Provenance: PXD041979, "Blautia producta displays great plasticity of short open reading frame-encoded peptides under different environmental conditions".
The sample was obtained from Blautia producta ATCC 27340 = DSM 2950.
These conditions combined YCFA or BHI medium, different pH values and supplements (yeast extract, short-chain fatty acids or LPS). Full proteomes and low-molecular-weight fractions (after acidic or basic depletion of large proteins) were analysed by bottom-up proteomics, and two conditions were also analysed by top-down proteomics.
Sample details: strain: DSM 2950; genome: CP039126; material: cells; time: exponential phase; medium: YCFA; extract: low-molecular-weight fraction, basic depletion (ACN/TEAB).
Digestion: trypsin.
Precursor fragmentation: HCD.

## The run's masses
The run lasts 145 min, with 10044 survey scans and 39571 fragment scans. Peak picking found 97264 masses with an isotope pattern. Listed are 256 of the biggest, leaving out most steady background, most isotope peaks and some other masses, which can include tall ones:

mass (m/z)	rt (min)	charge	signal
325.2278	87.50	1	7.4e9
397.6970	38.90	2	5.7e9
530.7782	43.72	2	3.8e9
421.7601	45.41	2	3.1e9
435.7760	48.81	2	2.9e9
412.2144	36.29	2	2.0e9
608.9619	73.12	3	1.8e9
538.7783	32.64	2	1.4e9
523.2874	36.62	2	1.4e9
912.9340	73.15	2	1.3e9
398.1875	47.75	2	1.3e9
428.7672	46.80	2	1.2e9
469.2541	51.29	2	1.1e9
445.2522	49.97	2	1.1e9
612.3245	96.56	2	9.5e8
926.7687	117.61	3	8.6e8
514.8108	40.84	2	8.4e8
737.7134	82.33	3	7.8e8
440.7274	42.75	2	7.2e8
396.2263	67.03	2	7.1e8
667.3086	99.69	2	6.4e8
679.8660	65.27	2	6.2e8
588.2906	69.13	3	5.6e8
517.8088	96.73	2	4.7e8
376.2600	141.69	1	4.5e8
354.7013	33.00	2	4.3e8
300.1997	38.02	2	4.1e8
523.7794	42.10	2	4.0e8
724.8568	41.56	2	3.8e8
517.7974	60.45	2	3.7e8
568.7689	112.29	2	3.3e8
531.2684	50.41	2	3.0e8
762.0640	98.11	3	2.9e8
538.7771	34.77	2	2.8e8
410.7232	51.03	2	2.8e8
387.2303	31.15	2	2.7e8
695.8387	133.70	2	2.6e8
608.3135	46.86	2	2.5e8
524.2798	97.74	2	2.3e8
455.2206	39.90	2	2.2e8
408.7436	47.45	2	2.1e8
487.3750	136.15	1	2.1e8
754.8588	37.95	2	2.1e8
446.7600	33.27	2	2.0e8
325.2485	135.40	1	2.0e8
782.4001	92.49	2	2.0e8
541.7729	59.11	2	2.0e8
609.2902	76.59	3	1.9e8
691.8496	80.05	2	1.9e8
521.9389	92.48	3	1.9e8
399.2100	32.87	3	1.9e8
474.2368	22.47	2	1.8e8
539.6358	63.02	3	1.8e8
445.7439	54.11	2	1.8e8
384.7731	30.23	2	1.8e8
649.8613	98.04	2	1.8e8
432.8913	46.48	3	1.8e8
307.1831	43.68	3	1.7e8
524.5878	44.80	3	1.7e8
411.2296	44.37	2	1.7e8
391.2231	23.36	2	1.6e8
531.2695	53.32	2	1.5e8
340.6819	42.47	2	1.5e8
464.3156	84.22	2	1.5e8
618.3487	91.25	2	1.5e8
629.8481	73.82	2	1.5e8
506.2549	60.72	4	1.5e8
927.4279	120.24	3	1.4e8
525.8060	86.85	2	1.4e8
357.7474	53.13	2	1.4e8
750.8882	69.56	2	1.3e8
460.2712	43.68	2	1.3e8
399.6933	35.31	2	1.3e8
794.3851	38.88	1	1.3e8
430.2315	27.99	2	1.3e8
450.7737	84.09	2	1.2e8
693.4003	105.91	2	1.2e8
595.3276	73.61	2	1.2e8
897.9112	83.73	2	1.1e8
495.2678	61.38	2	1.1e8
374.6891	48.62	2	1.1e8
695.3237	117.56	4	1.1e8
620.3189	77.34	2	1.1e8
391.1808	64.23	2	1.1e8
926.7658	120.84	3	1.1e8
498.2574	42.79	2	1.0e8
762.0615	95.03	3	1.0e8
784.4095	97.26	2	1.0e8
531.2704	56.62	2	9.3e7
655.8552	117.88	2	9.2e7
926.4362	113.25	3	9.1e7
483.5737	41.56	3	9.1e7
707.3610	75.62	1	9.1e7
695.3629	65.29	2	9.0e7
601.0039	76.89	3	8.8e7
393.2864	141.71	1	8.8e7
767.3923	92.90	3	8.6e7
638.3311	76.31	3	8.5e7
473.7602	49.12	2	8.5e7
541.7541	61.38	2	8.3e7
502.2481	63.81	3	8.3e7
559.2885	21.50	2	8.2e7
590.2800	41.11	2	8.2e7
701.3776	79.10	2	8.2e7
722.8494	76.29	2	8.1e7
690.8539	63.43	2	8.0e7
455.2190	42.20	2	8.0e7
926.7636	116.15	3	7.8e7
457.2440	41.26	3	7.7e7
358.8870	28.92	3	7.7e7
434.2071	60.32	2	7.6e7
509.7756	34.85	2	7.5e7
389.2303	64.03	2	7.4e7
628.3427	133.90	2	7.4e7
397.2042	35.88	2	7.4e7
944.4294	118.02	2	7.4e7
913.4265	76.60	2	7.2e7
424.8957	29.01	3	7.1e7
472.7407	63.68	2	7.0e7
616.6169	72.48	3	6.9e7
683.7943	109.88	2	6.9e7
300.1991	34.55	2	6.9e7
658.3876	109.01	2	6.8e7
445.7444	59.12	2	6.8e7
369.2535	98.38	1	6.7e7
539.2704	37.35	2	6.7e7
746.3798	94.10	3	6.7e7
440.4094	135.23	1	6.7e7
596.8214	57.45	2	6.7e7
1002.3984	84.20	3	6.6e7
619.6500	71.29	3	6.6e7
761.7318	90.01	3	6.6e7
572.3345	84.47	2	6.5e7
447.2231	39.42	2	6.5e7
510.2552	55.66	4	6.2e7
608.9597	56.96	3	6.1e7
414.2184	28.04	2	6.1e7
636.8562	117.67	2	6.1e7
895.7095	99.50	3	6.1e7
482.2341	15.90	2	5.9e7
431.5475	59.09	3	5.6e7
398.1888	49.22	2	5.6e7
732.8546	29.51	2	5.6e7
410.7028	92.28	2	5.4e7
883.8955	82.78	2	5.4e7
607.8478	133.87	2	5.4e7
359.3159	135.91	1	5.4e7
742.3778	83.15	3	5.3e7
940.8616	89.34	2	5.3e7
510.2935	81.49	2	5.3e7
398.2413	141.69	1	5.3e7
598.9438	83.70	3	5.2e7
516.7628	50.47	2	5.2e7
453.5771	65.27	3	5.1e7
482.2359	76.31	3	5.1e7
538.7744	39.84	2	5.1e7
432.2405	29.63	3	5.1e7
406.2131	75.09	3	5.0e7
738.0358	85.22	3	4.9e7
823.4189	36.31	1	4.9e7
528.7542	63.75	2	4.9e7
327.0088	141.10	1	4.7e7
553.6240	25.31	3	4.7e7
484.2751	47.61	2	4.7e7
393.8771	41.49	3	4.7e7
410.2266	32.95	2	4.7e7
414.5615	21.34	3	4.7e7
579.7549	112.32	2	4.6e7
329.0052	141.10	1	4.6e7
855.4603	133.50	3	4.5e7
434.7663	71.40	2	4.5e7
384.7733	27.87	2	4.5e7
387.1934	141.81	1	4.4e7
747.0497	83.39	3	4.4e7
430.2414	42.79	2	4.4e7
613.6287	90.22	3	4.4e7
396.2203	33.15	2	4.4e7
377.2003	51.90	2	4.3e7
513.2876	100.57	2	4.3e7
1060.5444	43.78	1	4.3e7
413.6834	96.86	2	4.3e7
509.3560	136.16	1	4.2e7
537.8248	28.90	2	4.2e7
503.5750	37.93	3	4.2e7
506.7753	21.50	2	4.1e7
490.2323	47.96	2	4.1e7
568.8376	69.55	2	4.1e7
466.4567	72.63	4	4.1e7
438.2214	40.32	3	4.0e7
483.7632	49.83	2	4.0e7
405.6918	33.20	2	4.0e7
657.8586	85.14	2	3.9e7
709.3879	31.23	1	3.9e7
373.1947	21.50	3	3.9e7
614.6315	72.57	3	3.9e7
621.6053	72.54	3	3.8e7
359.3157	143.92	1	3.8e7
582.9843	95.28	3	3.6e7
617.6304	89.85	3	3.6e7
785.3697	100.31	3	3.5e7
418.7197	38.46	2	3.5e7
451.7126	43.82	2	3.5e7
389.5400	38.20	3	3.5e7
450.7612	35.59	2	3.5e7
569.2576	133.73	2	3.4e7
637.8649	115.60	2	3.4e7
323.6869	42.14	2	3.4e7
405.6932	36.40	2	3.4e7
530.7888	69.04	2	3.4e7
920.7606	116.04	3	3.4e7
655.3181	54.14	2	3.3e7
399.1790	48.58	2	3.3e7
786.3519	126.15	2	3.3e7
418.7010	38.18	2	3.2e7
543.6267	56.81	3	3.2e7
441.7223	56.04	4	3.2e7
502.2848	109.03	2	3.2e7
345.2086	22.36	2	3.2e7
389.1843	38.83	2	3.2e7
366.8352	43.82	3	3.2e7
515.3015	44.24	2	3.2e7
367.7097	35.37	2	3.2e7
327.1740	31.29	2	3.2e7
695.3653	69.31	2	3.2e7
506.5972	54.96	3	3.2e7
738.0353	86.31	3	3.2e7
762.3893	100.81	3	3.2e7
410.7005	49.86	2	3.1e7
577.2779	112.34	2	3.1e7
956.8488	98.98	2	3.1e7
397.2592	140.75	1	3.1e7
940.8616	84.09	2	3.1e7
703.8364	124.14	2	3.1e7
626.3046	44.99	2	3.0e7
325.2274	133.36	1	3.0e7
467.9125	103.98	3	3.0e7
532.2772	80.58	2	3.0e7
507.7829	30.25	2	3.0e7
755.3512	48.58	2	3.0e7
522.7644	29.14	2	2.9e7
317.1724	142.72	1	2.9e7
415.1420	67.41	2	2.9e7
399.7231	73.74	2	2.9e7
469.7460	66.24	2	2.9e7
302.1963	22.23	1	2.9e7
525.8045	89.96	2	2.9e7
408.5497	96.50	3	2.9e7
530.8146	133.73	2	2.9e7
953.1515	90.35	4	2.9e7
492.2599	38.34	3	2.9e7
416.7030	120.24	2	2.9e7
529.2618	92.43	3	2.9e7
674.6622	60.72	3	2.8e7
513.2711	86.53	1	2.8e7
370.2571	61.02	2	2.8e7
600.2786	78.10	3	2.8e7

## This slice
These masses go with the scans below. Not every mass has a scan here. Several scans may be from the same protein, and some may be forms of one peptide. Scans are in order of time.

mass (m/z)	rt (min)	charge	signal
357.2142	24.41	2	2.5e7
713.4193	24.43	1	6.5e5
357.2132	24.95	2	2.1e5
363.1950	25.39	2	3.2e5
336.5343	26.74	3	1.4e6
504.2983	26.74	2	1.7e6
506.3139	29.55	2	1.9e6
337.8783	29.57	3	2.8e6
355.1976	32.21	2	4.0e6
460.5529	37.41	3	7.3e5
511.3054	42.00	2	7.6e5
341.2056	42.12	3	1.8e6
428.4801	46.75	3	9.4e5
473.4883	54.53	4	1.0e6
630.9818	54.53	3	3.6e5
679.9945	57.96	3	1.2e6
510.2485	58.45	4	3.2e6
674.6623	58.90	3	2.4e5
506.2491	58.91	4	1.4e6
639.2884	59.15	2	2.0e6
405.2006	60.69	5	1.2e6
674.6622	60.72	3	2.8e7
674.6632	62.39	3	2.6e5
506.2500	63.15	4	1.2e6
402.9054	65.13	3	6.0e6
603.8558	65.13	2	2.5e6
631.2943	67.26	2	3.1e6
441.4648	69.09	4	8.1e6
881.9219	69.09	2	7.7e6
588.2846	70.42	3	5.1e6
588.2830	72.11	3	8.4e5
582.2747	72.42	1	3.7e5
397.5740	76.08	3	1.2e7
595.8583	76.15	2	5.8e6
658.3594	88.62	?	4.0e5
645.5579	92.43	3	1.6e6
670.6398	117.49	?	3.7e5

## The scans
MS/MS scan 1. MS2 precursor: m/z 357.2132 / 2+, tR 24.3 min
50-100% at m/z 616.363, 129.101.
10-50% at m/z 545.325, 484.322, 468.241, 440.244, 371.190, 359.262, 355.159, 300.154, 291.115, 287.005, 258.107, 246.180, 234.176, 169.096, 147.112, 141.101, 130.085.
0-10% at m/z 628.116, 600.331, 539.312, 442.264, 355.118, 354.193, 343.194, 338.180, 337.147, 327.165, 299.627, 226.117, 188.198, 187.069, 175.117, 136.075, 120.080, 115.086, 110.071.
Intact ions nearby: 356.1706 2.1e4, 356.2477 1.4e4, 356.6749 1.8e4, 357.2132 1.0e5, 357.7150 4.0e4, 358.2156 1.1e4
Matches: {"PAGELVK": "99%"}
From: HPr family phosphocarrier protein (GXM18_13170, A0ABX6J8F5)
Assignments: 129.101 y1-H2O | 130.085 y1-NH3 | 141.101 a2 | 147.112 y1 | 169.096 b2 | 187.069 int GE | 226.117 b3 | 246.180 y2 | 258.107 int AGE | 300.154 int GEL | 327.165 a4 | 337.147 b4-H2O | 355.159 b4 | 359.262 y3 | 371.190 int AGEL | 440.244 a5 | 468.241 b5 | 545.325 y5 | 616.363 y6

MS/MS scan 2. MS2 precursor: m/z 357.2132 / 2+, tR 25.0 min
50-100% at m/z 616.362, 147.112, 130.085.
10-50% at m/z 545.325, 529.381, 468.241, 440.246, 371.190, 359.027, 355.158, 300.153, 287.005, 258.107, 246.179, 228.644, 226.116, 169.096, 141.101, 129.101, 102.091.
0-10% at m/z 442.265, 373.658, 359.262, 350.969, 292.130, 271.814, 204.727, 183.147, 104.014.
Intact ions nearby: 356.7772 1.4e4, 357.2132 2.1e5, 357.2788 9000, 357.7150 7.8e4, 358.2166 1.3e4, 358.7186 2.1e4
The same precursor as scan 1. The peaks in common include that scan's b3, b4, b5, y1, y2, y3, y5 and y6.
Matches: {"PAGELVK": "99%"}
From: HPr family phosphocarrier protein (GXM18_13170, A0ABX6J8F5)
Assignments: 129.101 y1-H2O | 130.085 y1-NH3 | 141.101 a2 | 147.112 y1 | 169.096 b2 | 226.116 b3 | 246.179 y2 | 258.107 int AGE | 300.153 int GEL | 355.158 b4 | 359.262 y3 | 371.190 int AGEL | 440.246 a5 | 468.241 b5 | 545.325 y5 | 616.362 y6

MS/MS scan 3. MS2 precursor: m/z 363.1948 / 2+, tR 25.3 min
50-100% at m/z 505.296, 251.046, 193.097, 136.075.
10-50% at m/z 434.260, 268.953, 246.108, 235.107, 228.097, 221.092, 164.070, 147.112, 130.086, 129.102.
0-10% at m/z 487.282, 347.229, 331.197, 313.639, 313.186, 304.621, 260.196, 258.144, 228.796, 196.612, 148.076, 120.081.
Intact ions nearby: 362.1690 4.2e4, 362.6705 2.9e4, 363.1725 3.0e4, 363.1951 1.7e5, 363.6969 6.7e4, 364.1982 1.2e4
Matches: {"GYASSIK": "90%"}
From: a variant or close relative of HPr family phosphocarrier protein (GXM18_13170, A0ABX6J8F5)
Assignments: 129.102 y1-H2O | 130.086 y1-NH3 | 136.075 imm(Y) | 147.112 y1 | 193.097 a2 | 221.092 b2 | 228.097 int ASS-H2O | 235.107 int YA | 246.108 int ASS | 260.196 y2 | 347.229 y3 | 434.260 y4 | 487.282 y5-H2O | 505.296 y5

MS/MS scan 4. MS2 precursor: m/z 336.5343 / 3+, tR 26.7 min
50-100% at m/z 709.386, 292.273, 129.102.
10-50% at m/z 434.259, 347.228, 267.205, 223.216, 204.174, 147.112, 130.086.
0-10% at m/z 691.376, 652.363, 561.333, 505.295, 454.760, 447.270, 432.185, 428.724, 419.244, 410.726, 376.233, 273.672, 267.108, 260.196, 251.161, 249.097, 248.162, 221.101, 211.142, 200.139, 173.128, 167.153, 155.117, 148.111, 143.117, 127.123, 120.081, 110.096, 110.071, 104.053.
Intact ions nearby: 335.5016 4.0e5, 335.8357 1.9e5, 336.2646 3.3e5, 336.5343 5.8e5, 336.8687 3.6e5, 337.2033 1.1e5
Matches: {"VAKGFASSIK": "99%"}
From: HPr family phosphocarrier protein (GXM18_13170, A0ABX6J8F5)
Assignments: 120.081 imm(F) | 129.102 y1-H2O | 130.086 y1-NH3 | 143.117 a2 | 147.112 y1 | 260.196 y2 | 347.228 y3 | 410.726 y8-NH3(2+) | 419.244 y8(2+) | 434.259 y4 | 454.760 y9(2+) | 505.295 y5 | 652.363 y6 | 691.376 y7-H2O | 709.386 y7

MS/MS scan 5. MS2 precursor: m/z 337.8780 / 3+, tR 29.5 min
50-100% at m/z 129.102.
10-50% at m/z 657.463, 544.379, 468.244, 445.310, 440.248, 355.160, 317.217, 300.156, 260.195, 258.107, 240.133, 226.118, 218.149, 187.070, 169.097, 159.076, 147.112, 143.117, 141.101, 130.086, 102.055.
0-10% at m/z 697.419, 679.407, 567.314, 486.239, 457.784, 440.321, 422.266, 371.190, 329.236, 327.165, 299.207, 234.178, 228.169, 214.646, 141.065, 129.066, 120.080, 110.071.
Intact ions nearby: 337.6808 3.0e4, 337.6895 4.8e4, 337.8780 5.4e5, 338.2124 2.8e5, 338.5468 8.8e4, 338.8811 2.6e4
Compared with scan 1, the neutral mass is about 298.20 Da heavier. Recurring here: scan 1's b2, b3, b4, b5 and y1. Shifted by that mass: that scan's y2 to 544.379 (y5 here), y3 to 657.463 (y6 here).
Matches: {"PAGELVKVAK": "99%"}
From: HPr family phosphocarrier protein (GXM18_13170, A0ABX6J8F5)
Assignments: 102.055 imm(E) | 129.066 int AG | 129.102 y1-H2O | 130.086 y1-NH3 | 141.101 a2 | 147.112 y1 | 159.076 int GE-CO | 169.097 b2 | 187.070 int GE | 214.646 y4-NH3(2+) | 218.149 y2 | 226.118 b3 | 228.169 int VK | 258.107 int AGE | 299.207 y3-H2O | 300.156 int GEL | 317.217 y3 | 327.165 a4 | 329.236 y6(2+) | 355.160 b4 | 371.190 int AGEL | 422.266 y8(2+) | 440.248 a5 | 440.321 int LVKV | 445.310 y4 | 457.784 y9(2+) | 468.244 b5 | 544.379 y5 | 567.314 b6 | 657.463 y6

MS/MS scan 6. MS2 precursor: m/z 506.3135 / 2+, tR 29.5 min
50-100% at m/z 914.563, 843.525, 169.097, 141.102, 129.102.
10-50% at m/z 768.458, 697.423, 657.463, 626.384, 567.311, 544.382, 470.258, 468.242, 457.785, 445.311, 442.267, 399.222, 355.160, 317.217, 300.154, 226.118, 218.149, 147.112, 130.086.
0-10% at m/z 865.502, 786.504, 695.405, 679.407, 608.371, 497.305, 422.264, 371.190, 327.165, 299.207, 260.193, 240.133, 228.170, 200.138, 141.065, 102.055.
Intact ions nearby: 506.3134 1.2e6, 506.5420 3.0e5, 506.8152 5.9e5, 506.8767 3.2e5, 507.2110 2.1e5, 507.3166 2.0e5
The same neutral mass as scan 5, in a different charge state and at about the same time. Recurring here: that scan's y1, y2, y3, y4, y5, y6, y8(2+) and y9(2+).
Matches: {"PAGELVKVAK": "99%"}
From: HPr family phosphocarrier protein (GXM18_13170, A0ABX6J8F5)
Assignments: 102.055 imm(E) | 129.102 y1-H2O | 130.086 y1-NH3 | 141.102 a2 | 147.112 y1 | 169.097 b2 | 200.138 y2-H2O | 218.149 y2 | 226.118 b3 | 228.170 int VK | 299.207 y3-H2O | 300.154 int GEL | 317.217 y3 | 327.165 a4 | 355.160 b4 | 371.190 int AGEL | 399.222 int GELV | 422.264 y8(2+) | 445.311 y4 | 457.785 y9(2+) | 468.242 b5 | 497.305 p-H2O(2+) | 544.382 y5 | 567.311 b6 | 657.463 y6 | 695.405 b7 | 786.504 y7 | 843.525 y8 | 865.502 b9 | 914.563 y9

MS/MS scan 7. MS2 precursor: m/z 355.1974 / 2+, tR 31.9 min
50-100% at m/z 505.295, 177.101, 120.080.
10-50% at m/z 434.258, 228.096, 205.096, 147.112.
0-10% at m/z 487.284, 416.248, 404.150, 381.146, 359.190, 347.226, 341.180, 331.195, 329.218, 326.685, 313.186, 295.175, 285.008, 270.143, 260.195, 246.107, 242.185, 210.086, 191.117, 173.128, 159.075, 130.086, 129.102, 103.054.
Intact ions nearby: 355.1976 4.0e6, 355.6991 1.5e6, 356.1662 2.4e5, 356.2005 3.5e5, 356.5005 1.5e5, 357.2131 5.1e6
Compared with scan 4, the neutral mass is about 298.20 Da lighter. Shared peaks include that scan's y1, y2, y3, y4 and y5.
Matches: {"GFASSIK": "99%"}
From: HPr family phosphocarrier protein (GXM18_13170, A0ABX6J8F5)
Assignments: 120.080 imm(F) | 129.102 y1-H2O | 130.086 y1-NH3 | 147.112 y1 | 159.075 int AS | 177.101 a2 | 205.096 b2 | 228.096 int ASS-H2O | 242.185 y2-H2O | 246.107 int ASS | 260.195 y2 | 326.685 y6(2+) | 329.218 y3-H2O | 347.226 y3 | 359.190 int ASSI | 416.248 y4-H2O | 434.258 y4 | 487.284 y5-H2O | 505.295 y5

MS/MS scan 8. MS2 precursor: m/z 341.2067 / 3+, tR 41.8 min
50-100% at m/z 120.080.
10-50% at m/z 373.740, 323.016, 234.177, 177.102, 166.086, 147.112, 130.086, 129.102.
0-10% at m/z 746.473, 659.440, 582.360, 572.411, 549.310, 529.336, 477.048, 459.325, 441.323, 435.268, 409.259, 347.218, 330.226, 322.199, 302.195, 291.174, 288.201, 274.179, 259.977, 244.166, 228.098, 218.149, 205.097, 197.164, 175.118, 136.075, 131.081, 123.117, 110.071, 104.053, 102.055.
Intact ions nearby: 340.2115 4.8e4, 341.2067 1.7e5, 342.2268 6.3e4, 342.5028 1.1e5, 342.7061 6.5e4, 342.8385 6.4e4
Compared with scan 7, the neutral mass is about 312.22 Da heavier. Recurring here: scan 7's b2 and y1. Moved by the same mass: that scan's y2 to 572.411 (y5 here), y3 to 659.440 (y6 here), y4 to 746.473 (y7 here).
Matches: {"GFASSIKLAK": "99%"}
From: HPr family phosphocarrier protein (GXM18_13170, A0ABX6J8F5)
Assignments: 120.080 imm(F) | 129.102 y1-H2O | 130.086 y1-NH3 | 147.112 y1 | 177.102 a2 | 205.097 b2 | 218.149 y2 | 322.199 y9(3+) | 330.226 y6(2+) | 373.740 y7(2+) | 409.259 y8(2+) | 459.325 y4 | 572.411 y5 | 659.440 y6 | 746.473 y7

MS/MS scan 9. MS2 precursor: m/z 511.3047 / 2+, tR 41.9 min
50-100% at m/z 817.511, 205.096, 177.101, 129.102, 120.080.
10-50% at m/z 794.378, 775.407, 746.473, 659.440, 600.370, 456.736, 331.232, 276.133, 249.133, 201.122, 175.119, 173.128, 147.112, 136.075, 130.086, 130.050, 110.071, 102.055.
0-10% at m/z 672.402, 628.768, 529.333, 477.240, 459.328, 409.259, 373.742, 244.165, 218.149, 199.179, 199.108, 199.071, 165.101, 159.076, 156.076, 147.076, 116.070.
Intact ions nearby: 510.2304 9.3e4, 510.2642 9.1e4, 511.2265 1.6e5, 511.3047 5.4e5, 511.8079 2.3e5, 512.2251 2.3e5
Same neutral mass as scan 8, in a different charge state and at about the same time. The peaks in common include that scan's b2, y1, y2, y4, y6, y7, y7(2+) and y8(2+).
Matches: {"GFASSIKLAK": "99%"}
From: HPr family phosphocarrier protein (GXM18_13170, A0ABX6J8F5)
Assignments: 120.080 imm(F) | 129.102 y1-H2O | 130.086 y1-NH3 | 147.112 y1 | 159.076 int AS | 177.101 a2 | 201.122 y2-NH3 | 205.096 b2 | 218.149 y2 | 276.133 b3 | 331.232 y3 | 373.742 y7(2+) | 409.259 y8(2+) | 459.328 y4 | 659.440 y6 | 746.473 y7 | 817.511 y8

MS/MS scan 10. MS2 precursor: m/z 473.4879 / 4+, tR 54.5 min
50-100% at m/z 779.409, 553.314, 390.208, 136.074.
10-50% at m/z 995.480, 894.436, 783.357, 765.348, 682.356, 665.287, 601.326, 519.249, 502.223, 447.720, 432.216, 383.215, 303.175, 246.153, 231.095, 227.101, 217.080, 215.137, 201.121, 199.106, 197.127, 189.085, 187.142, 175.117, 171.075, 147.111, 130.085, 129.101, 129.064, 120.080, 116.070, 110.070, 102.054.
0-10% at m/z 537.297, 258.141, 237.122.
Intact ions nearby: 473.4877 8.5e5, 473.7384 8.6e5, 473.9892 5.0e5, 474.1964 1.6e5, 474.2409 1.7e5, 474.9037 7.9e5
Matches: {"KEFNYTITDPEGIHAR": "99%"}
From: HPr family phosphocarrier protein (GXM18_13170, A0ABX6J8F5)
Assignments: 102.054 imm(E) | 110.070 imm(H) | 120.080 imm(F) | 136.074 imm(Y) | 175.117 y1 | 187.142 int TI-CO | 189.085 int TD-CO | 197.127 int TI-H2O | 199.106 int PE-CO | 215.137 int TI | 217.080 int TD | 227.101 int PE | 246.153 y2 | 258.141 b2 | 383.215 y3 | 390.208 y7(2+) | 447.720 y8(2+) | 502.223 b4-NH3 | 519.249 b4 | 553.314 y5 | 665.287 b5-NH3 | 682.356 y6 | 765.348 b6-H2O | 779.409 y7 | 783.357 b6 | 894.436 y8 | 995.480 y9

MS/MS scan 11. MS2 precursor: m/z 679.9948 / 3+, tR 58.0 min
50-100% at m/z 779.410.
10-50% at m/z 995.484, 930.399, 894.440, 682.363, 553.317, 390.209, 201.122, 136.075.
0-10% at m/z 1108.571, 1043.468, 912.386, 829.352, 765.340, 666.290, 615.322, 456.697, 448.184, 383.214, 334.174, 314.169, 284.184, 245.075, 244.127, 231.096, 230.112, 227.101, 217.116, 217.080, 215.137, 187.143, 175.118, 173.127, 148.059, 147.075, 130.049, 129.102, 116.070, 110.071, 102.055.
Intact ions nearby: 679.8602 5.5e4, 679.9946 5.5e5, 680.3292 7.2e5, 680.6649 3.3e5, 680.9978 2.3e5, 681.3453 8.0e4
Against scan 10, this peptide measures about 147.04 Da heavier. Recurring here: that scan's y1, y3, y5, y6, y7, y7(2+), y8 and y9. Shifted by that mass: scan 10's b4 to 666.290 (b5 here), b6 to 930.399 (b7 here).
Matches: {"M[Oxidation]KEFNYTITDPEGIHAR": "99%"}
From: HPr family phosphocarrier protein (GXM18_13170, A0ABX6J8F5)
Assignments: 102.055 imm(E) | 110.071 imm(H) | 136.075 imm(Y) | 175.118 y1 | 187.143 int TI-CO | 215.137 int TI | 217.080 int TD | 227.101 int PE | 383.214 y3 | 390.209 y7(2+) | 456.697 b7-H2O(2+) | 553.317 y5 | 666.290 b5 | 682.363 y6 | 779.410 y7 | 829.352 b6 | 894.440 y8 | 912.386 b7-H2O | 930.399 b7 | 995.484 y9 | 1043.468 b8 | 1108.571 y10

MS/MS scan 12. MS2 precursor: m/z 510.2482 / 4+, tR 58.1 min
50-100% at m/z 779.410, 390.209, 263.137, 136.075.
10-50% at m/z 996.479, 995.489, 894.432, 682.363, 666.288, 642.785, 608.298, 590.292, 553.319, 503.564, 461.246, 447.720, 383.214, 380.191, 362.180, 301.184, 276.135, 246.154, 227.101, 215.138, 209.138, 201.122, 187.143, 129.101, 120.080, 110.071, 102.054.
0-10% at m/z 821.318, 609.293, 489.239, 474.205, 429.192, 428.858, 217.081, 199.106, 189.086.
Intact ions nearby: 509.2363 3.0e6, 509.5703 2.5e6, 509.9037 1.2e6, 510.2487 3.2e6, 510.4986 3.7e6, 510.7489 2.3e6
The same neutral mass as scan 11, at another charge and at about the same time. Recurring here: that scan's b5, y3, y5, y6, y7, y7(2+), y8 and y9.
Matches: {"M[Oxidation]KEFNYTITDPEGIHAR": "99%"}
From: HPr family phosphocarrier protein (GXM18_13170, A0ABX6J8F5)
Assignments: 102.054 imm(E) | 110.071 imm(H) | 120.080 imm(F) | 136.075 imm(Y) | 187.143 int TI-CO | 189.086 int TD-CO | 199.106 int PE-CO | 215.138 int TI | 217.081 int TD | 227.101 int PE | 246.154 y2 | 276.135 b2 | 383.214 y3 | 390.209 y7(2+) | 447.720 y8(2+) | 489.239 y9-H2O(2+) | 553.319 y5 | 666.288 b5 | 682.363 y6 | 779.410 y7 | 894.432 y8 | 995.489 y9

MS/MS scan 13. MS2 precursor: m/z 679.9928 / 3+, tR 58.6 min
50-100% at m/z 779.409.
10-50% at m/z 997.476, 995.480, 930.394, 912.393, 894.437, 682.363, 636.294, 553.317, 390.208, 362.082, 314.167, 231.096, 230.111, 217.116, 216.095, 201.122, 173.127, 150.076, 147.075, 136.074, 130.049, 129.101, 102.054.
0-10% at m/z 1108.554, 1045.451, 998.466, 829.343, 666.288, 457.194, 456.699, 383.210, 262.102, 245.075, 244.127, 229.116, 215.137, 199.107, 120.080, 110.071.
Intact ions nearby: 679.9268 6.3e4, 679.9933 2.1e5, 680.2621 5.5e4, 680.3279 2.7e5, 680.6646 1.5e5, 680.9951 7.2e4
The same precursor as scan 11. Shared peaks include scan 11's y3, y5, y6, y7, y7(2+), y8, y9 and y10.
Matches: {"M[Oxidation]KEFNYTITDPEGIHAR": "99%"}
From: HPr family phosphocarrier protein (GXM18_13170, A0ABX6J8F5)
Assignments: 102.054 imm(E) | 110.071 imm(H) | 120.080 imm(F) | 136.074 imm(Y) | 215.137 int TI | 383.210 y3 | 390.208 y7(2+) | 456.699 b7-H2O(2+) | 457.194 b7-NH3(2+) | 553.317 y5 | 666.288 b5 | 682.363 y6 | 779.409 y7 | 829.343 b6 | 894.437 y8 | 912.393 b7-H2O | 930.394 b7 | 995.480 y9 | 1108.554 y10

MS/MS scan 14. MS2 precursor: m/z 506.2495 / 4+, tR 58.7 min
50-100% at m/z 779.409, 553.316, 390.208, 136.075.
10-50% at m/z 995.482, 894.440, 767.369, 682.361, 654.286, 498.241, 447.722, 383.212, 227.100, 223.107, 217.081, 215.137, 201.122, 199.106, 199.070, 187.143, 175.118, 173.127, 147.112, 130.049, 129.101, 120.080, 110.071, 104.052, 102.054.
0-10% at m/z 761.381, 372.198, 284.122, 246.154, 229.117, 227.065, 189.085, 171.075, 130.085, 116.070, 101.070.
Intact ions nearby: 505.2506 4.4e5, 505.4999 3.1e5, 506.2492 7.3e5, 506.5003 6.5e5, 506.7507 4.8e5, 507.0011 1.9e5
Relative to scan 13, the neutral mass is about 15.99 Da lighter. Recurring here: scan 13's y3, y5, y6, y7, y7(2+), y8 and y9.
Matches: {"MKEFNYTITDPEGIHAR": "99%"}
From: HPr family phosphocarrier protein (GXM18_13170, A0ABX6J8F5)
Assignments: 102.054 imm(E) | 104.052 imm(M) | 110.071 imm(H) | 120.080 imm(F) | 136.075 imm(Y) | 175.118 y1 | 187.143 int TI-CO | 189.085 int TD-CO | 199.070 int TD-H2O | 199.106 int PE-CO | 215.137 int TI | 217.081 int TD | 227.100 int PE | 246.154 y2 | 284.122 int PEG | 383.212 y3 | 390.208 y7(2+) | 447.722 y8(2+) | 498.241 y9(2+) | 553.316 y5 | 682.361 y6 | 779.409 y7 | 894.440 y8 | 995.482 y9

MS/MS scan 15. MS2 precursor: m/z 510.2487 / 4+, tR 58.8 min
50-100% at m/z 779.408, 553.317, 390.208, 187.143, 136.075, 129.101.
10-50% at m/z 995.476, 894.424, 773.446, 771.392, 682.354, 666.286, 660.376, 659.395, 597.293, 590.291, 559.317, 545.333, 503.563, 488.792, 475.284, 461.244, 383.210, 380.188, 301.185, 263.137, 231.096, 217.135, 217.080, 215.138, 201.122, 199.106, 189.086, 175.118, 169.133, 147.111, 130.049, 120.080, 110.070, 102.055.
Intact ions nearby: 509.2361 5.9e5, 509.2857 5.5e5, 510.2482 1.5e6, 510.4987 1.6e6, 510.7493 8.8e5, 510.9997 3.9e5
Same precursor as scan 12. Shared peaks include that scan's b5, y3, y5, y6, y7, y7(2+), y8 and y9.
Matches: {"M[Oxidation]KEFNYTITDPEGIHAR": "90%"}
From: HPr family phosphocarrier protein (GXM18_13170, A0ABX6J8F5)
Assignments: 102.055 imm(E) | 110.070 imm(H) | 120.080 imm(F) | 136.075 imm(Y) | 175.118 y1 | 187.143 int TI-CO | 189.086 int TD-CO | 215.138 int TI | 217.080 int TD | 383.210 y3 | 390.208 y7(2+) | 553.317 y5 | 666.286 b5 | 682.354 y6 | 779.408 y7 | 894.424 y8 | 995.476 y9

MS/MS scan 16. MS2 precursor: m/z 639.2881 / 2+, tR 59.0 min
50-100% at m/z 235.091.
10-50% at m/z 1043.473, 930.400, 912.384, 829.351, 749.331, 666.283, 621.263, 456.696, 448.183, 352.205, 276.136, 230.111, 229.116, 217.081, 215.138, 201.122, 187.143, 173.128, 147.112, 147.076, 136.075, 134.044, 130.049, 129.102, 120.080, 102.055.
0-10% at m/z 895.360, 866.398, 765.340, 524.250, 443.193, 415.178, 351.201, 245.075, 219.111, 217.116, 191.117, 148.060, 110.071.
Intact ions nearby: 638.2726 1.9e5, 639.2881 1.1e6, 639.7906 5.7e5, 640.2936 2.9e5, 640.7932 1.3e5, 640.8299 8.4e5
Compared with scan 13, this peptide measures about 760.39 Da lighter. Recurring here: that scan's b5, b6 and b7. Moved by the same mass: that scan's y8 to 134.044 (y1 here), y9 to 235.091 (y2 here).
Matches: {"M[Oxidation]KEFNYTITD": "99%"}
From: HPr family phosphocarrier protein (GXM18_13170, A0ABX6J8F5)
Assignments: 102.055 imm(E) | 120.080 imm(F) | 134.044 y1 | 136.075 imm(Y) | 187.143 int TI-CO | 215.138 int TI | 217.081 y2-H2O | 235.091 y2 | 276.136 b2 | 415.178 b6(2+) | 456.696 b7-H2O(2+) | 666.283 b5 | 829.351 b6 | 866.398 b7-CH4SO | 912.384 b7-H2O | 930.400 b7 | 1043.473 b8

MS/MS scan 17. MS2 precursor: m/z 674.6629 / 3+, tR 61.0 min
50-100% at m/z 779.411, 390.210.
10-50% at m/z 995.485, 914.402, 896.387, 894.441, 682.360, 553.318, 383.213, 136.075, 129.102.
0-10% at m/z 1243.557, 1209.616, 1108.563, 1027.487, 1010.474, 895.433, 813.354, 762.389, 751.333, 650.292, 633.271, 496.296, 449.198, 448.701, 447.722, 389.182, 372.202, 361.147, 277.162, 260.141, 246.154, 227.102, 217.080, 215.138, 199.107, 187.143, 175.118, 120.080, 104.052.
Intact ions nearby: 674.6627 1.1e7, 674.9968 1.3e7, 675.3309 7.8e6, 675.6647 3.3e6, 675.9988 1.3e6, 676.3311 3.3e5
The same neutral mass as scan 14, at another charge, but 2 min later. Recurring here: scan 14's y3, y5, y6, y7, y7(2+), y8, y8(2+) and y9.
Matches: {"MKEFNYTITDPEGIHAR": "98%"}
From: HPr family phosphocarrier protein (GXM18_13170, A0ABX6J8F5)
Assignments: 104.052 imm(M) | 120.080 imm(F) | 136.075 imm(Y) | 175.118 y1 | 187.143 int TI-CO | 199.107 int PE-CO | 215.138 int TI | 217.080 int TD | 227.102 int PE | 246.154 y2 | 260.141 b2 | 277.162 y5(2+) | 383.213 y3 | 389.182 b3 | 390.210 y7(2+) | 447.722 y8(2+) | 448.701 b7-H2O(2+) | 496.296 y4 | 553.318 y5 | 633.271 b5-NH3 | 650.292 b5 | 682.360 y6 | 762.389 y7-NH3 | 779.411 y7 | 813.354 b6 | 894.441 y8 | 896.387 b7-H2O | 914.402 b7 | 995.485 y9 | 1027.487 b8 | 1108.563 y10 | 1209.616 y11 | 1243.557 b10

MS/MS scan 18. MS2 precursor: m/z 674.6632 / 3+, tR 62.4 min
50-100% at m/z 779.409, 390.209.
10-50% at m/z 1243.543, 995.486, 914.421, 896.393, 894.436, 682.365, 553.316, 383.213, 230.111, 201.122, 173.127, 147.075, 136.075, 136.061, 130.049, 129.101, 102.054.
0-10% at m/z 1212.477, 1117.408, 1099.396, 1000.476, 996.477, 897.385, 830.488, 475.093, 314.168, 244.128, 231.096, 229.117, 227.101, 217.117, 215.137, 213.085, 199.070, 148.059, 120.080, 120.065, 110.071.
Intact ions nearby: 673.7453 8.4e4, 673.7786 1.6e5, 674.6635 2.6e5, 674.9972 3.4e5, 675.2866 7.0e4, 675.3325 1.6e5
Same precursor as scan 17. Recurring here: that scan's y3, y5, y6, y7, y7(2+), y8 and y9.
Matches: {"MKEFNYTITDPEGIHAR": "90%"}
From: HPr family phosphocarrier protein (GXM18_13170, A0ABX6J8F5)
Assignments: 102.054 imm(E) | 110.071 imm(H) | 120.080 imm(F) | 136.075 imm(Y) | 213.085 int DP | 215.137 int TI | 227.101 int PE | 383.213 y3 | 390.209 y7(2+) | 553.316 y5 | 682.365 y6 | 779.409 y7 | 894.436 y8 | 896.393 b7-H2O | 995.486 y9

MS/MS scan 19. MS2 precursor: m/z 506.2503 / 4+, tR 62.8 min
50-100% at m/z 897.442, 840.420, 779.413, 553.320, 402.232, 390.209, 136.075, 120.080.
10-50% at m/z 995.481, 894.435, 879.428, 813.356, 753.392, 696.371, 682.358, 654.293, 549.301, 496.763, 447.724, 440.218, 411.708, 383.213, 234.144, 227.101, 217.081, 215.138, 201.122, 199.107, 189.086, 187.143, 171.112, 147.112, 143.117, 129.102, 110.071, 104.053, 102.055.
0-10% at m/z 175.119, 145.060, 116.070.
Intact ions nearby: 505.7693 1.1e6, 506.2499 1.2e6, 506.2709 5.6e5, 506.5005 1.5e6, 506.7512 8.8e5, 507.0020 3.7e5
Same precursor as scan 14, but 4 min later. The peaks in common include scan 14's y3, y5, y6, y7, y7(2+), y8, y8(2+) and y9.
Matches: {"MKEFNYTITDPEGIHAR": "99%"}
From: HPr family phosphocarrier protein (GXM18_13170, A0ABX6J8F5)
Assignments: 102.055 imm(E) | 104.053 imm(M) | 110.071 imm(H) | 120.080 imm(F) | 136.075 imm(Y) | 143.117 int GI-CO | 171.112 int GI | 175.119 y1 | 187.143 int TI-CO | 189.086 int TD-CO | 199.107 int PE-CO | 215.138 int TI | 217.081 int TD | 227.101 int PE | 383.213 y3 | 390.209 y7(2+) | 447.724 y8(2+) | 553.320 y5 | 682.358 y6 | 779.413 y7 | 813.356 b6 | 894.435 y8 | 995.481 y9

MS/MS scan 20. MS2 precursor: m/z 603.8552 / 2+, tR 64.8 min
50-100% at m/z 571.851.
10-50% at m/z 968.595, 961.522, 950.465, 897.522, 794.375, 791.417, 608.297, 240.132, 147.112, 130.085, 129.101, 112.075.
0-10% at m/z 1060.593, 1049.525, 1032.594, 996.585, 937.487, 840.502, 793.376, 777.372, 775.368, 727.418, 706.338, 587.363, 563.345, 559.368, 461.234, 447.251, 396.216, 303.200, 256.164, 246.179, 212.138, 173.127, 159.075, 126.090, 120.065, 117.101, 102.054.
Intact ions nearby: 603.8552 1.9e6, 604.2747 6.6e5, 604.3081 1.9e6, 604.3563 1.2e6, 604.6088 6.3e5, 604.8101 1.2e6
Matches: {"RIFGIM[Oxidation]GLGVK": "99%"}
From: HPr family phosphocarrier protein (GXM18_13170, A0ABX6J8F5)
Assignments: 129.101 y1-H2O | 130.085 y1-NH3 | 147.112 y1 | 246.179 y2 | 303.200 y3 | 396.216 b7(2+) | 559.368 a5 | 571.851 p-CH4SO(2+) | 587.363 b5 | 727.418 b7-CH4SO | 791.417 b7 | 840.502 b8-CH4SO | 897.522 b9-CH4SO | 961.522 b9 | 996.585 b10-CH4SO | 1032.594 a10 | 1060.593 b10

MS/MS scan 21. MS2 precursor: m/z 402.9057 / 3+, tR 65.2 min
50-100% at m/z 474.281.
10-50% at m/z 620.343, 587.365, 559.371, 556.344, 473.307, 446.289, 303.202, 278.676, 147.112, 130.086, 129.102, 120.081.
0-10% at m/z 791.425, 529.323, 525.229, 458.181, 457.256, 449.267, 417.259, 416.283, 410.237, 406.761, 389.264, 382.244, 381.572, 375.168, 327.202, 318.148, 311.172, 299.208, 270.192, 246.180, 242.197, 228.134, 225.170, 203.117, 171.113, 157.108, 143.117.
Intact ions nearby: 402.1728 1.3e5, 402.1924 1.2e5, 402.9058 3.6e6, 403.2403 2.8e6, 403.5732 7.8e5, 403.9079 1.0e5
Same neutral mass as scan 20, at another charge and at about the same time. Shared peaks include that scan's b5, b7, y1, y2 and y3.
Matches: {"RIFGIM[Oxidation]GLGVK": "99%"}
From: HPr family phosphocarrier protein (GXM18_13170, A0ABX6J8F5)
Assignments: 120.081 imm(F) | 129.102 y1-H2O | 130.086 y1-NH3 | 143.117 int GI-CO | 147.112 y1 | 171.113 int GI | 228.134 int GLG | 242.197 a2 | 246.180 y2 | 270.192 b2 | 303.202 y3 | 318.148 int GIM[Oxidation] | 327.202 int GLGV | 375.168 int GIM[Oxidation]G | 381.572 p-CH4SO(3+) | 389.264 a3 | 416.283 y4 | 417.259 b3 | 446.289 a4 | 457.256 b4-NH3 | 473.307 y5 | 474.281 b4 | 556.344 y6-CH4SO | 559.371 a5 | 587.365 b5 | 620.343 y6 | 791.425 b7

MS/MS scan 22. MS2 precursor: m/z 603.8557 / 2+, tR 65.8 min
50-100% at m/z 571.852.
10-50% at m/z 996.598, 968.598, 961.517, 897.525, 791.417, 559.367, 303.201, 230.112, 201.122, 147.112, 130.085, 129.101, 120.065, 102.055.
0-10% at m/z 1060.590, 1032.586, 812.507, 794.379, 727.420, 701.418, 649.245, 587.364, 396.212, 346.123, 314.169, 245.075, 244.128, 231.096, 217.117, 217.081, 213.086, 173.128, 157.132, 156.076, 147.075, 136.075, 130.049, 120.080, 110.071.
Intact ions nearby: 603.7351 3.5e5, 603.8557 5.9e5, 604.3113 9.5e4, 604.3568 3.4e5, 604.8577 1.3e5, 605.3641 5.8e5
The same precursor as scan 20. The peaks in common include scan 20's b5, b7, b7(2+), b9, b10, y1 and y3.
Matches: {"RIFGIM[Oxidation]GLGVK": "99%"}
From: HPr family phosphocarrier protein (GXM18_13170, A0ABX6J8F5)
Assignments: 120.080 imm(F) | 129.101 y1-H2O | 130.085 y1-NH3 | 147.112 y1 | 303.201 y3 | 396.212 b7(2+) | 559.367 a5 | 571.852 p-CH4SO(2+) | 587.364 b5 | 727.420 b7-CH4SO | 791.417 b7 | 897.525 b9-CH4SO | 961.517 b9 | 996.598 b10-CH4SO | 1060.590 b10

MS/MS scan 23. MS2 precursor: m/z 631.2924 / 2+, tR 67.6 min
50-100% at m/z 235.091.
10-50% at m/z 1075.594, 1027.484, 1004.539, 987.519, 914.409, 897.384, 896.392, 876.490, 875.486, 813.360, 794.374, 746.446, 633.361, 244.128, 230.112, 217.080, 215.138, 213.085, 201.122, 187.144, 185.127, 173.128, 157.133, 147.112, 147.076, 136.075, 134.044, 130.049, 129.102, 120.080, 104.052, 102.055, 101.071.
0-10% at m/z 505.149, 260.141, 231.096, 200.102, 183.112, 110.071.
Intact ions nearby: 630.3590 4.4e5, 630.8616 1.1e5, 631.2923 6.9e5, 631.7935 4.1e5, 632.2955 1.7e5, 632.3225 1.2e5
Relative to scan 16, the neutral mass is about 15.99 Da lighter. Recurring here: that scan's y1 and y2. Shifted by that mass: scan 16's b2 to 260.141, b6 to 813.360, b7 to 914.409, b8 to 1027.484.
Matches: {"MKEFNYTITD": "99%"}
From: HPr family phosphocarrier protein (GXM18_13170, A0ABX6J8F5)
Assignments: 102.055 imm(E) | 104.052 imm(M) | 120.080 imm(F) | 134.044 y1 | 136.075 imm(Y) | 217.080 y2-H2O | 235.091 y2 | 260.141 b2 | 813.360 b6 | 896.392 b7-H2O | 897.384 b7-NH3 | 914.409 b7 | 1027.484 b8

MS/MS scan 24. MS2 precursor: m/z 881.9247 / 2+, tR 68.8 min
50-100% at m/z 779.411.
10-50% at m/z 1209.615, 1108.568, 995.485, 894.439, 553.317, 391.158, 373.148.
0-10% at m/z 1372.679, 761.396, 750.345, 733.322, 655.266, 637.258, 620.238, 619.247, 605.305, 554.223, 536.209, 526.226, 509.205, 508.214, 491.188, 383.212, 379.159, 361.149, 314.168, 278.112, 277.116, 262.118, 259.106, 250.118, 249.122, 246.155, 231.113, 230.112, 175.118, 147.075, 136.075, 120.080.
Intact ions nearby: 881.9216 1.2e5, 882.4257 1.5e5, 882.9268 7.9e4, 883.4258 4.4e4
Against scan 10, the neutral mass is about 128.09 Da lighter. Shared peaks include scan 10's y1, y2, y3, y5, y7, y8 and y9. Shifted by that mass: scan 10's b4 to 391.158 (b3 here), b6 to 655.266 (b5 here).
Matches: {"EFNYTITDPEGIHAR": "99%"}
From: HPr family phosphocarrier protein (GXM18_13170, A0ABX6J8F5)
Assignments: 120.080 imm(F) | 136.075 imm(Y) | 175.118 y1 | 246.155 y2 | 249.122 a2 | 250.118 int NY-CO | 259.106 b2-H2O | 262.118 int FN | 277.116 b2 | 278.112 int NY | 361.149 int NYT-H2O | 373.148 b3-H2O | 379.159 int NYT | 383.212 y3 | 391.158 b3 | 526.226 a4 | 536.209 b4-H2O | 553.317 y5 | 554.223 b4 | 605.305 y11(2+) | 637.258 b5-H2O | 655.266 b5 | 750.345 b6-H2O | 761.396 y7-H2O | 779.411 y7 | 894.439 y8 | 995.485 y9 | 1108.568 y10 | 1209.615 y11 | 1372.679 y12

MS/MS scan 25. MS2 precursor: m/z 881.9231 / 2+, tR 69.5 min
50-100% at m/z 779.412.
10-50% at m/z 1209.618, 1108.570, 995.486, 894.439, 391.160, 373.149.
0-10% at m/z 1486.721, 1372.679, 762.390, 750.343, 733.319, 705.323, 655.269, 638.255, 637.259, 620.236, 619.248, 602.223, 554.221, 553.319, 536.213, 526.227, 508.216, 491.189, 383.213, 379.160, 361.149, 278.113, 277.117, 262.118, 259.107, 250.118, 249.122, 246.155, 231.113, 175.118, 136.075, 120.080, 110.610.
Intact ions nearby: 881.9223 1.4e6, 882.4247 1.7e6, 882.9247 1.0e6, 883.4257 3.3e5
The same precursor as scan 24. Shared peaks include that scan's y3, y5, y7, y8, y9, y10, y11 and y12.
Matches: {"EFNYTITDPEGIHAR": "99%"}
From: HPr family phosphocarrier protein (GXM18_13170, A0ABX6J8F5)
Assignments: 120.080 imm(F) | 136.075 imm(Y) | 175.118 y1 | 246.155 y2 | 249.122 a2 | 250.118 int NY-CO | 259.107 b2-H2O | 262.118 int FN | 277.117 b2 | 278.113 int NY | 361.149 int NYT-H2O | 373.149 b3-H2O | 379.160 int NYT | 383.213 y3 | 391.160 b3 | 526.227 a4 | 536.213 b4-H2O | 553.319 y5 | 554.221 b4 | 637.259 b5-H2O | 655.269 b5 | 750.343 b6-H2O | 762.390 y7-NH3 | 779.412 y7 | 894.439 y8 | 995.486 y9 | 1108.570 y10 | 1209.618 y11 | 1372.679 y12 | 1486.721 y13

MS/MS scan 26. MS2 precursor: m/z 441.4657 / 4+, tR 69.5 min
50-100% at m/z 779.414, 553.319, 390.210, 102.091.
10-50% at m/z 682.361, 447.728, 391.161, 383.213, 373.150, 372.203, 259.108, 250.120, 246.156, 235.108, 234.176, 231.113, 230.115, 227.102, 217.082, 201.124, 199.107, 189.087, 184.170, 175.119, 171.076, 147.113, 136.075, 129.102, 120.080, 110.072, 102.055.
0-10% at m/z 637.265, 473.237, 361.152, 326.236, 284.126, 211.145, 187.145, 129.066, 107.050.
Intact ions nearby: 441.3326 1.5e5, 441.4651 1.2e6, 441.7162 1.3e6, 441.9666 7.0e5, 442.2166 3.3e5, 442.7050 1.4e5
The same neutral mass as scan 24, in a different charge state. Shared peaks include scan 24's b3, y1, y2, y3, y5 and y7.
Matches: {"EFNYTITDPEGIHAR": "99%"}
From: HPr family phosphocarrier protein (GXM18_13170, A0ABX6J8F5)
Assignments: 102.055 a1 | 110.072 imm(H) | 120.080 imm(F) | 136.075 imm(Y) | 175.119 y1 | 189.087 int TD-CO | 199.107 int PE-CO | 217.082 int TD | 227.102 int PE | 246.156 y2 | 259.108 b2-H2O | 373.150 b3-H2O | 383.213 y3 | 390.210 y7(2+) | 391.161 b3 | 447.728 y8(2+) | 553.319 y5 | 637.265 b5-H2O | 682.361 y6 | 779.414 y7

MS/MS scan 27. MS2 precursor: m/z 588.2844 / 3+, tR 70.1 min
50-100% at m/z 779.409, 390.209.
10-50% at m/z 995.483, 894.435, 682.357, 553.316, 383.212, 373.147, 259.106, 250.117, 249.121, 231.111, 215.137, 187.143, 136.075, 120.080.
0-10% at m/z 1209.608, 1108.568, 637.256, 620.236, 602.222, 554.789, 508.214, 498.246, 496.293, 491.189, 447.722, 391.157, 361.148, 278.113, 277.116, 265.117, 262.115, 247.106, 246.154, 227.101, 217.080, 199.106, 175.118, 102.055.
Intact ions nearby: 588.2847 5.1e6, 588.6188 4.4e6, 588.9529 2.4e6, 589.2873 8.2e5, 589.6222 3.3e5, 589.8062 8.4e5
Same neutral mass as scan 25, in a different charge state. The peaks in common include scan 25's y2, y3, y5, y7, y8, y9, y10 and y11.
Matches: {"EFNYTITDPEGIHAR": "99%"}
From: HPr family phosphocarrier protein (GXM18_13170, A0ABX6J8F5)
Assignments: 102.055 a1 | 120.080 imm(F) | 136.075 imm(Y) | 175.118 y1 | 187.143 int TI-CO | 199.106 int PE-CO | 215.137 int TI | 217.080 int TD | 227.101 int PE | 246.154 y2 | 247.106 int YT-H2O | 249.121 a2 | 250.117 int NY-CO | 259.106 b2-H2O | 262.115 int FN | 265.117 int YT | 277.116 b2 | 278.113 int NY | 373.147 b3-H2O | 383.212 y3 | 390.209 y7(2+) | 391.157 b3 | 447.722 y8(2+) | 496.293 y4 | 498.246 y9(2+) | 553.316 y5 | 554.789 y10(2+) | 637.256 b5-H2O | 682.357 y6 | 779.409 y7 | 894.435 y8 | 995.483 y9 | 1108.568 y10 | 1209.608 y11

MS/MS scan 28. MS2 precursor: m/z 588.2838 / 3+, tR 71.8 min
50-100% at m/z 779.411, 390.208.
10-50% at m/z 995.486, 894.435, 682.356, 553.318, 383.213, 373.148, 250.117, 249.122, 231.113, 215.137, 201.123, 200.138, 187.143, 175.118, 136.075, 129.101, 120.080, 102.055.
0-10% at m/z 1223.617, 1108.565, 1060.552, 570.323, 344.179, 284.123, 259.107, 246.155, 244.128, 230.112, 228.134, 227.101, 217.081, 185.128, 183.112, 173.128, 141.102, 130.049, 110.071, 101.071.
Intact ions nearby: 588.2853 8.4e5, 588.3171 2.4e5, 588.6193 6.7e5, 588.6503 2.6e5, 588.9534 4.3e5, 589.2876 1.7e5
The same precursor as scan 27, but 2 min later. Shared peaks include that scan's y3, y5, y6, y7, y7(2+), y8, y9 and y10.
Matches: {"EFNYTITDPEGIHAR": "99%"}
From: HPr family phosphocarrier protein (GXM18_13170, A0ABX6J8F5)
Assignments: 102.055 a1 | 110.071 imm(H) | 120.080 imm(F) | 136.075 imm(Y) | 175.118 y1 | 187.143 int TI-CO | 215.137 int TI | 217.081 int TD | 227.101 int PE | 246.155 y2 | 249.122 a2 | 259.107 b2-H2O | 284.123 int PEG | 373.148 b3-H2O | 383.213 y3 | 390.208 y7(2+) | 553.318 y5 | 682.356 y6 | 779.411 y7 | 894.435 y8 | 995.486 y9 | 1108.565 y10

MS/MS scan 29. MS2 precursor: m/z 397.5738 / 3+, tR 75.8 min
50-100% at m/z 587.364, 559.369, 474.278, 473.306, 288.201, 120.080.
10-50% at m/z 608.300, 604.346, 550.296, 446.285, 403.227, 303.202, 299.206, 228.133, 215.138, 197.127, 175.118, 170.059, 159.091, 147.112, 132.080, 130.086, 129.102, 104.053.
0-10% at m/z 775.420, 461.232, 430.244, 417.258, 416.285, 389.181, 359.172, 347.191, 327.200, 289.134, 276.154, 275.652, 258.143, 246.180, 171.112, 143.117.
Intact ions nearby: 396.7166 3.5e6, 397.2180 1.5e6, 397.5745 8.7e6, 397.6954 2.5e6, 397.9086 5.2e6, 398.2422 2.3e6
Against scan 21, this peptide measures about 16.00 Da lighter. Shared peaks include scan 21's b3, b4, b5, y1, y2, y3, y4 and y5. Shifted by that mass: scan 21's b7 to 775.420, y6 to 604.346.
Matches: {"RIFGIMGLGVK": "99%"}
From: HPr family phosphocarrier protein (GXM18_13170, A0ABX6J8F5)
Assignments: 104.053 imm(M) | 120.080 imm(F) | 129.102 y1-H2O | 130.086 y1-NH3 | 143.117 int GI-CO | 147.112 y1 | 171.112 int GI | 228.133 int GLG | 246.180 y2 | 303.202 y3 | 327.200 int GLGV | 359.172 int GIMG | 416.285 y4 | 417.258 b3 | 446.285 a4 | 473.306 y5 | 474.278 b4 | 559.369 a5 | 587.364 b5 | 604.346 y6 | 775.420 b7

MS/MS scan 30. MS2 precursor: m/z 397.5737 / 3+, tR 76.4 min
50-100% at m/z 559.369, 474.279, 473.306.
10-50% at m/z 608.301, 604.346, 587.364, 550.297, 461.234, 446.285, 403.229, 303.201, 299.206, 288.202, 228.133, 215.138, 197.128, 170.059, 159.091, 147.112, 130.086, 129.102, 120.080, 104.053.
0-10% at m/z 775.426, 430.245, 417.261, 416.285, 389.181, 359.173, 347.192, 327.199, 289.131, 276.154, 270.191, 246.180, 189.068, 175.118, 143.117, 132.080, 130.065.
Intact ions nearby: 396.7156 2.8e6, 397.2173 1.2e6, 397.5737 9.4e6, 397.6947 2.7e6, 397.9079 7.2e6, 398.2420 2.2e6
The same precursor as scan 29. The peaks in common include scan 29's b5, b7, y1, y2, y3, y4, y5 and y6.
Matches: {"RIFGIMGLGVK": "99%"}
From: HPr family phosphocarrier protein (GXM18_13170, A0ABX6J8F5)
Assignments: 104.053 imm(M) | 120.080 imm(F) | 129.102 y1-H2O | 130.086 y1-NH3 | 147.112 y1 | 189.068 int MG | 228.133 int GLG | 246.180 y2 | 270.191 b2 | 303.201 y3 | 327.199 int GLGV | 359.173 int GIMG | 416.285 y4 | 417.261 b3 | 446.285 a4 | 473.306 y5 | 474.279 b4 | 559.369 a5 | 587.364 b5 | 604.346 y6 | 775.426 b7

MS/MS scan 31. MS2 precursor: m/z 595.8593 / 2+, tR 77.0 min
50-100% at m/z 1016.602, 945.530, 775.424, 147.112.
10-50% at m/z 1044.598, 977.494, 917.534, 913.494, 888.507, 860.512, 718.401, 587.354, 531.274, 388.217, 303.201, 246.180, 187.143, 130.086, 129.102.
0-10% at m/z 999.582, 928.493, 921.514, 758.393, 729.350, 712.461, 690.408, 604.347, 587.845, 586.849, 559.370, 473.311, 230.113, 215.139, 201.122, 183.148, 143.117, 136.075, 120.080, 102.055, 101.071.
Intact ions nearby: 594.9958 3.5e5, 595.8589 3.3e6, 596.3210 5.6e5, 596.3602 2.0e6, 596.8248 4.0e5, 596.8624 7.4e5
Same neutral mass as scan 29, in a different charge state. Shared peaks include scan 29's b7, y1, y2, y3, y5 and y6.
Matches: {"RIFGIMGLGVK": "99%"}
From: HPr family phosphocarrier protein (GXM18_13170, A0ABX6J8F5)
Assignments: 120.080 imm(F) | 129.102 y1-H2O | 130.086 y1-NH3 | 147.112 y1 | 246.180 y2 | 303.201 y3 | 388.217 b7(2+) | 473.311 y5 | 586.849 p-H2O(2+) | 604.347 y6 | 690.408 a6 | 718.401 b6 | 758.393 b7-NH3 | 775.424 b7 | 860.512 a8 | 888.507 b8 | 917.534 a9 | 921.514 y9 | 945.530 b9 | 1016.602 a10 | 1044.598 b10

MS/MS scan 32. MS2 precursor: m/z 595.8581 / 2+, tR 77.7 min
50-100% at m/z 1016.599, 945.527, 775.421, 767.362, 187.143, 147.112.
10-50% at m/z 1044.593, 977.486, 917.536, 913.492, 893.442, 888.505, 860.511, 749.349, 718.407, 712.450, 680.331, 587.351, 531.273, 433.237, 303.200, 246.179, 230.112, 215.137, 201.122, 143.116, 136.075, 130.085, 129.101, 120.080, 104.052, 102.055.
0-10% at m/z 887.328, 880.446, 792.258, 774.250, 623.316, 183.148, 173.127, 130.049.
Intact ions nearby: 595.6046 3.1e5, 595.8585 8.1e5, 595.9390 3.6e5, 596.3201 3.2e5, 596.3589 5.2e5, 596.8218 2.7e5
The same neutral mass as scan 29, in a different charge state, but 2 min later. Recurring here: scan 29's b7, y1, y2 and y3.
Matches: {"RIFGIMGLGVK": "99%"}
From: HPr family phosphocarrier protein (GXM18_13170, A0ABX6J8F5)
Assignments: 104.052 imm(M) | 120.080 imm(F) | 129.101 y1-H2O | 130.085 y1-NH3 | 147.112 y1 | 246.179 y2 | 303.200 y3 | 718.407 b6 | 775.421 b7 | 860.511 a8 | 888.505 b8 | 917.536 a9 | 945.527 b9 | 1016.599 a10 | 1044.593 b10

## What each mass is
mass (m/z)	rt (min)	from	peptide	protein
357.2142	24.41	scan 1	PAGELVK	HPr family phosphocarrier protein (A0ABX6J8F5)
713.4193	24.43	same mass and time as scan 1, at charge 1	PAGELVK	HPr family phosphocarrier protein (A0ABX6J8F5)
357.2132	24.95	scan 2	PAGELVK	HPr family phosphocarrier protein (A0ABX6J8F5)
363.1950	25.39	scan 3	GYASSIK	a variant or close relative of HPr family phosphocarrier protein (A0ABX6J8F5)
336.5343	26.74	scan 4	VAKGFASSIK	HPr family phosphocarrier protein (A0ABX6J8F5)
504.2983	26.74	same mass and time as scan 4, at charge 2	VAKGFASSIK	HPr family phosphocarrier protein (A0ABX6J8F5)
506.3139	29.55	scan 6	PAGELVKVAK	HPr family phosphocarrier protein (A0ABX6J8F5)
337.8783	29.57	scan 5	PAGELVKVAK	HPr family phosphocarrier protein (A0ABX6J8F5)
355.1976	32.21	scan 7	GFASSIK	HPr family phosphocarrier protein (A0ABX6J8F5)
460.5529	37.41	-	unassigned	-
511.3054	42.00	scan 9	GFASSIKLAK	HPr family phosphocarrier protein (A0ABX6J8F5)
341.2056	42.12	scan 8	GFASSIKLAK	HPr family phosphocarrier protein (A0ABX6J8F5)
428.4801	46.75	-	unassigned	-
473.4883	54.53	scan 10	KEFNYTITDPEGIHAR	HPr family phosphocarrier protein (A0ABX6J8F5)
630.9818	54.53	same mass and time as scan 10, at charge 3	KEFNYTITDPEGIHAR	HPr family phosphocarrier protein (A0ABX6J8F5)
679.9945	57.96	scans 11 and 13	M[Oxidation]KEFNYTITDPEGIHAR	HPr family phosphocarrier protein (A0ABX6J8F5)
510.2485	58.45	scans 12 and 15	M[Oxidation]KEFNYTITDPEGIHAR	HPr family phosphocarrier protein (A0ABX6J8F5)
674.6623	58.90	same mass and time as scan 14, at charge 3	MKEFNYTITDPEGIHAR	HPr family phosphocarrier protein (A0ABX6J8F5)
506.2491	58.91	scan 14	MKEFNYTITDPEGIHAR	HPr family phosphocarrier protein (A0ABX6J8F5)
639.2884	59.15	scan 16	M[Oxidation]KEFNYTITD	HPr family phosphocarrier protein (A0ABX6J8F5)
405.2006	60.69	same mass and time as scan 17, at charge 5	MKEFNYTITDPEGIHAR	HPr family phosphocarrier protein (A0ABX6J8F5)
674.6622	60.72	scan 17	MKEFNYTITDPEGIHAR	HPr family phosphocarrier protein (A0ABX6J8F5)
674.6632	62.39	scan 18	MKEFNYTITDPEGIHAR	HPr family phosphocarrier protein (A0ABX6J8F5)
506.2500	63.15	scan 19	MKEFNYTITDPEGIHAR	HPr family phosphocarrier protein (A0ABX6J8F5)
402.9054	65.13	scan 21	RIFGIM[Oxidation]GLGVK	HPr family phosphocarrier protein (A0ABX6J8F5)
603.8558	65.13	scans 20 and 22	RIFGIM[Oxidation]GLGVK	HPr family phosphocarrier protein (A0ABX6J8F5)
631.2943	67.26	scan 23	MKEFNYTITD	HPr family phosphocarrier protein (A0ABX6J8F5)
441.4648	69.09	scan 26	EFNYTITDPEGIHAR	HPr family phosphocarrier protein (A0ABX6J8F5)
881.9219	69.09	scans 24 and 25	EFNYTITDPEGIHAR	HPr family phosphocarrier protein (A0ABX6J8F5)
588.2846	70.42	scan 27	EFNYTITDPEGIHAR	HPr family phosphocarrier protein (A0ABX6J8F5)
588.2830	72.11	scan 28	EFNYTITDPEGIHAR	HPr family phosphocarrier protein (A0ABX6J8F5)
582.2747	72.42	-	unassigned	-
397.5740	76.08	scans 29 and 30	RIFGIMGLGVK	HPr family phosphocarrier protein (A0ABX6J8F5)
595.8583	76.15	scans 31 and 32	RIFGIMGLGVK	HPr family phosphocarrier protein (A0ABX6J8F5)
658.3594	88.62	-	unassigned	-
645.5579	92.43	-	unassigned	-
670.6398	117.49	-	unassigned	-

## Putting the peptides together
- Scans 1, 2, 3, 4, 5, 6, 7, 8, 9, 10, 11, 12, 13, 14, 15, 16, 17, 18, 19, 20, 21, 22, 23, 24, 25, 26, 27, 28, 29, 30, 31 and 32: 11 peptides of HPr family phosphocarrier protein (GXM18_13170, A0ABX6J8F5) or of its close relatives.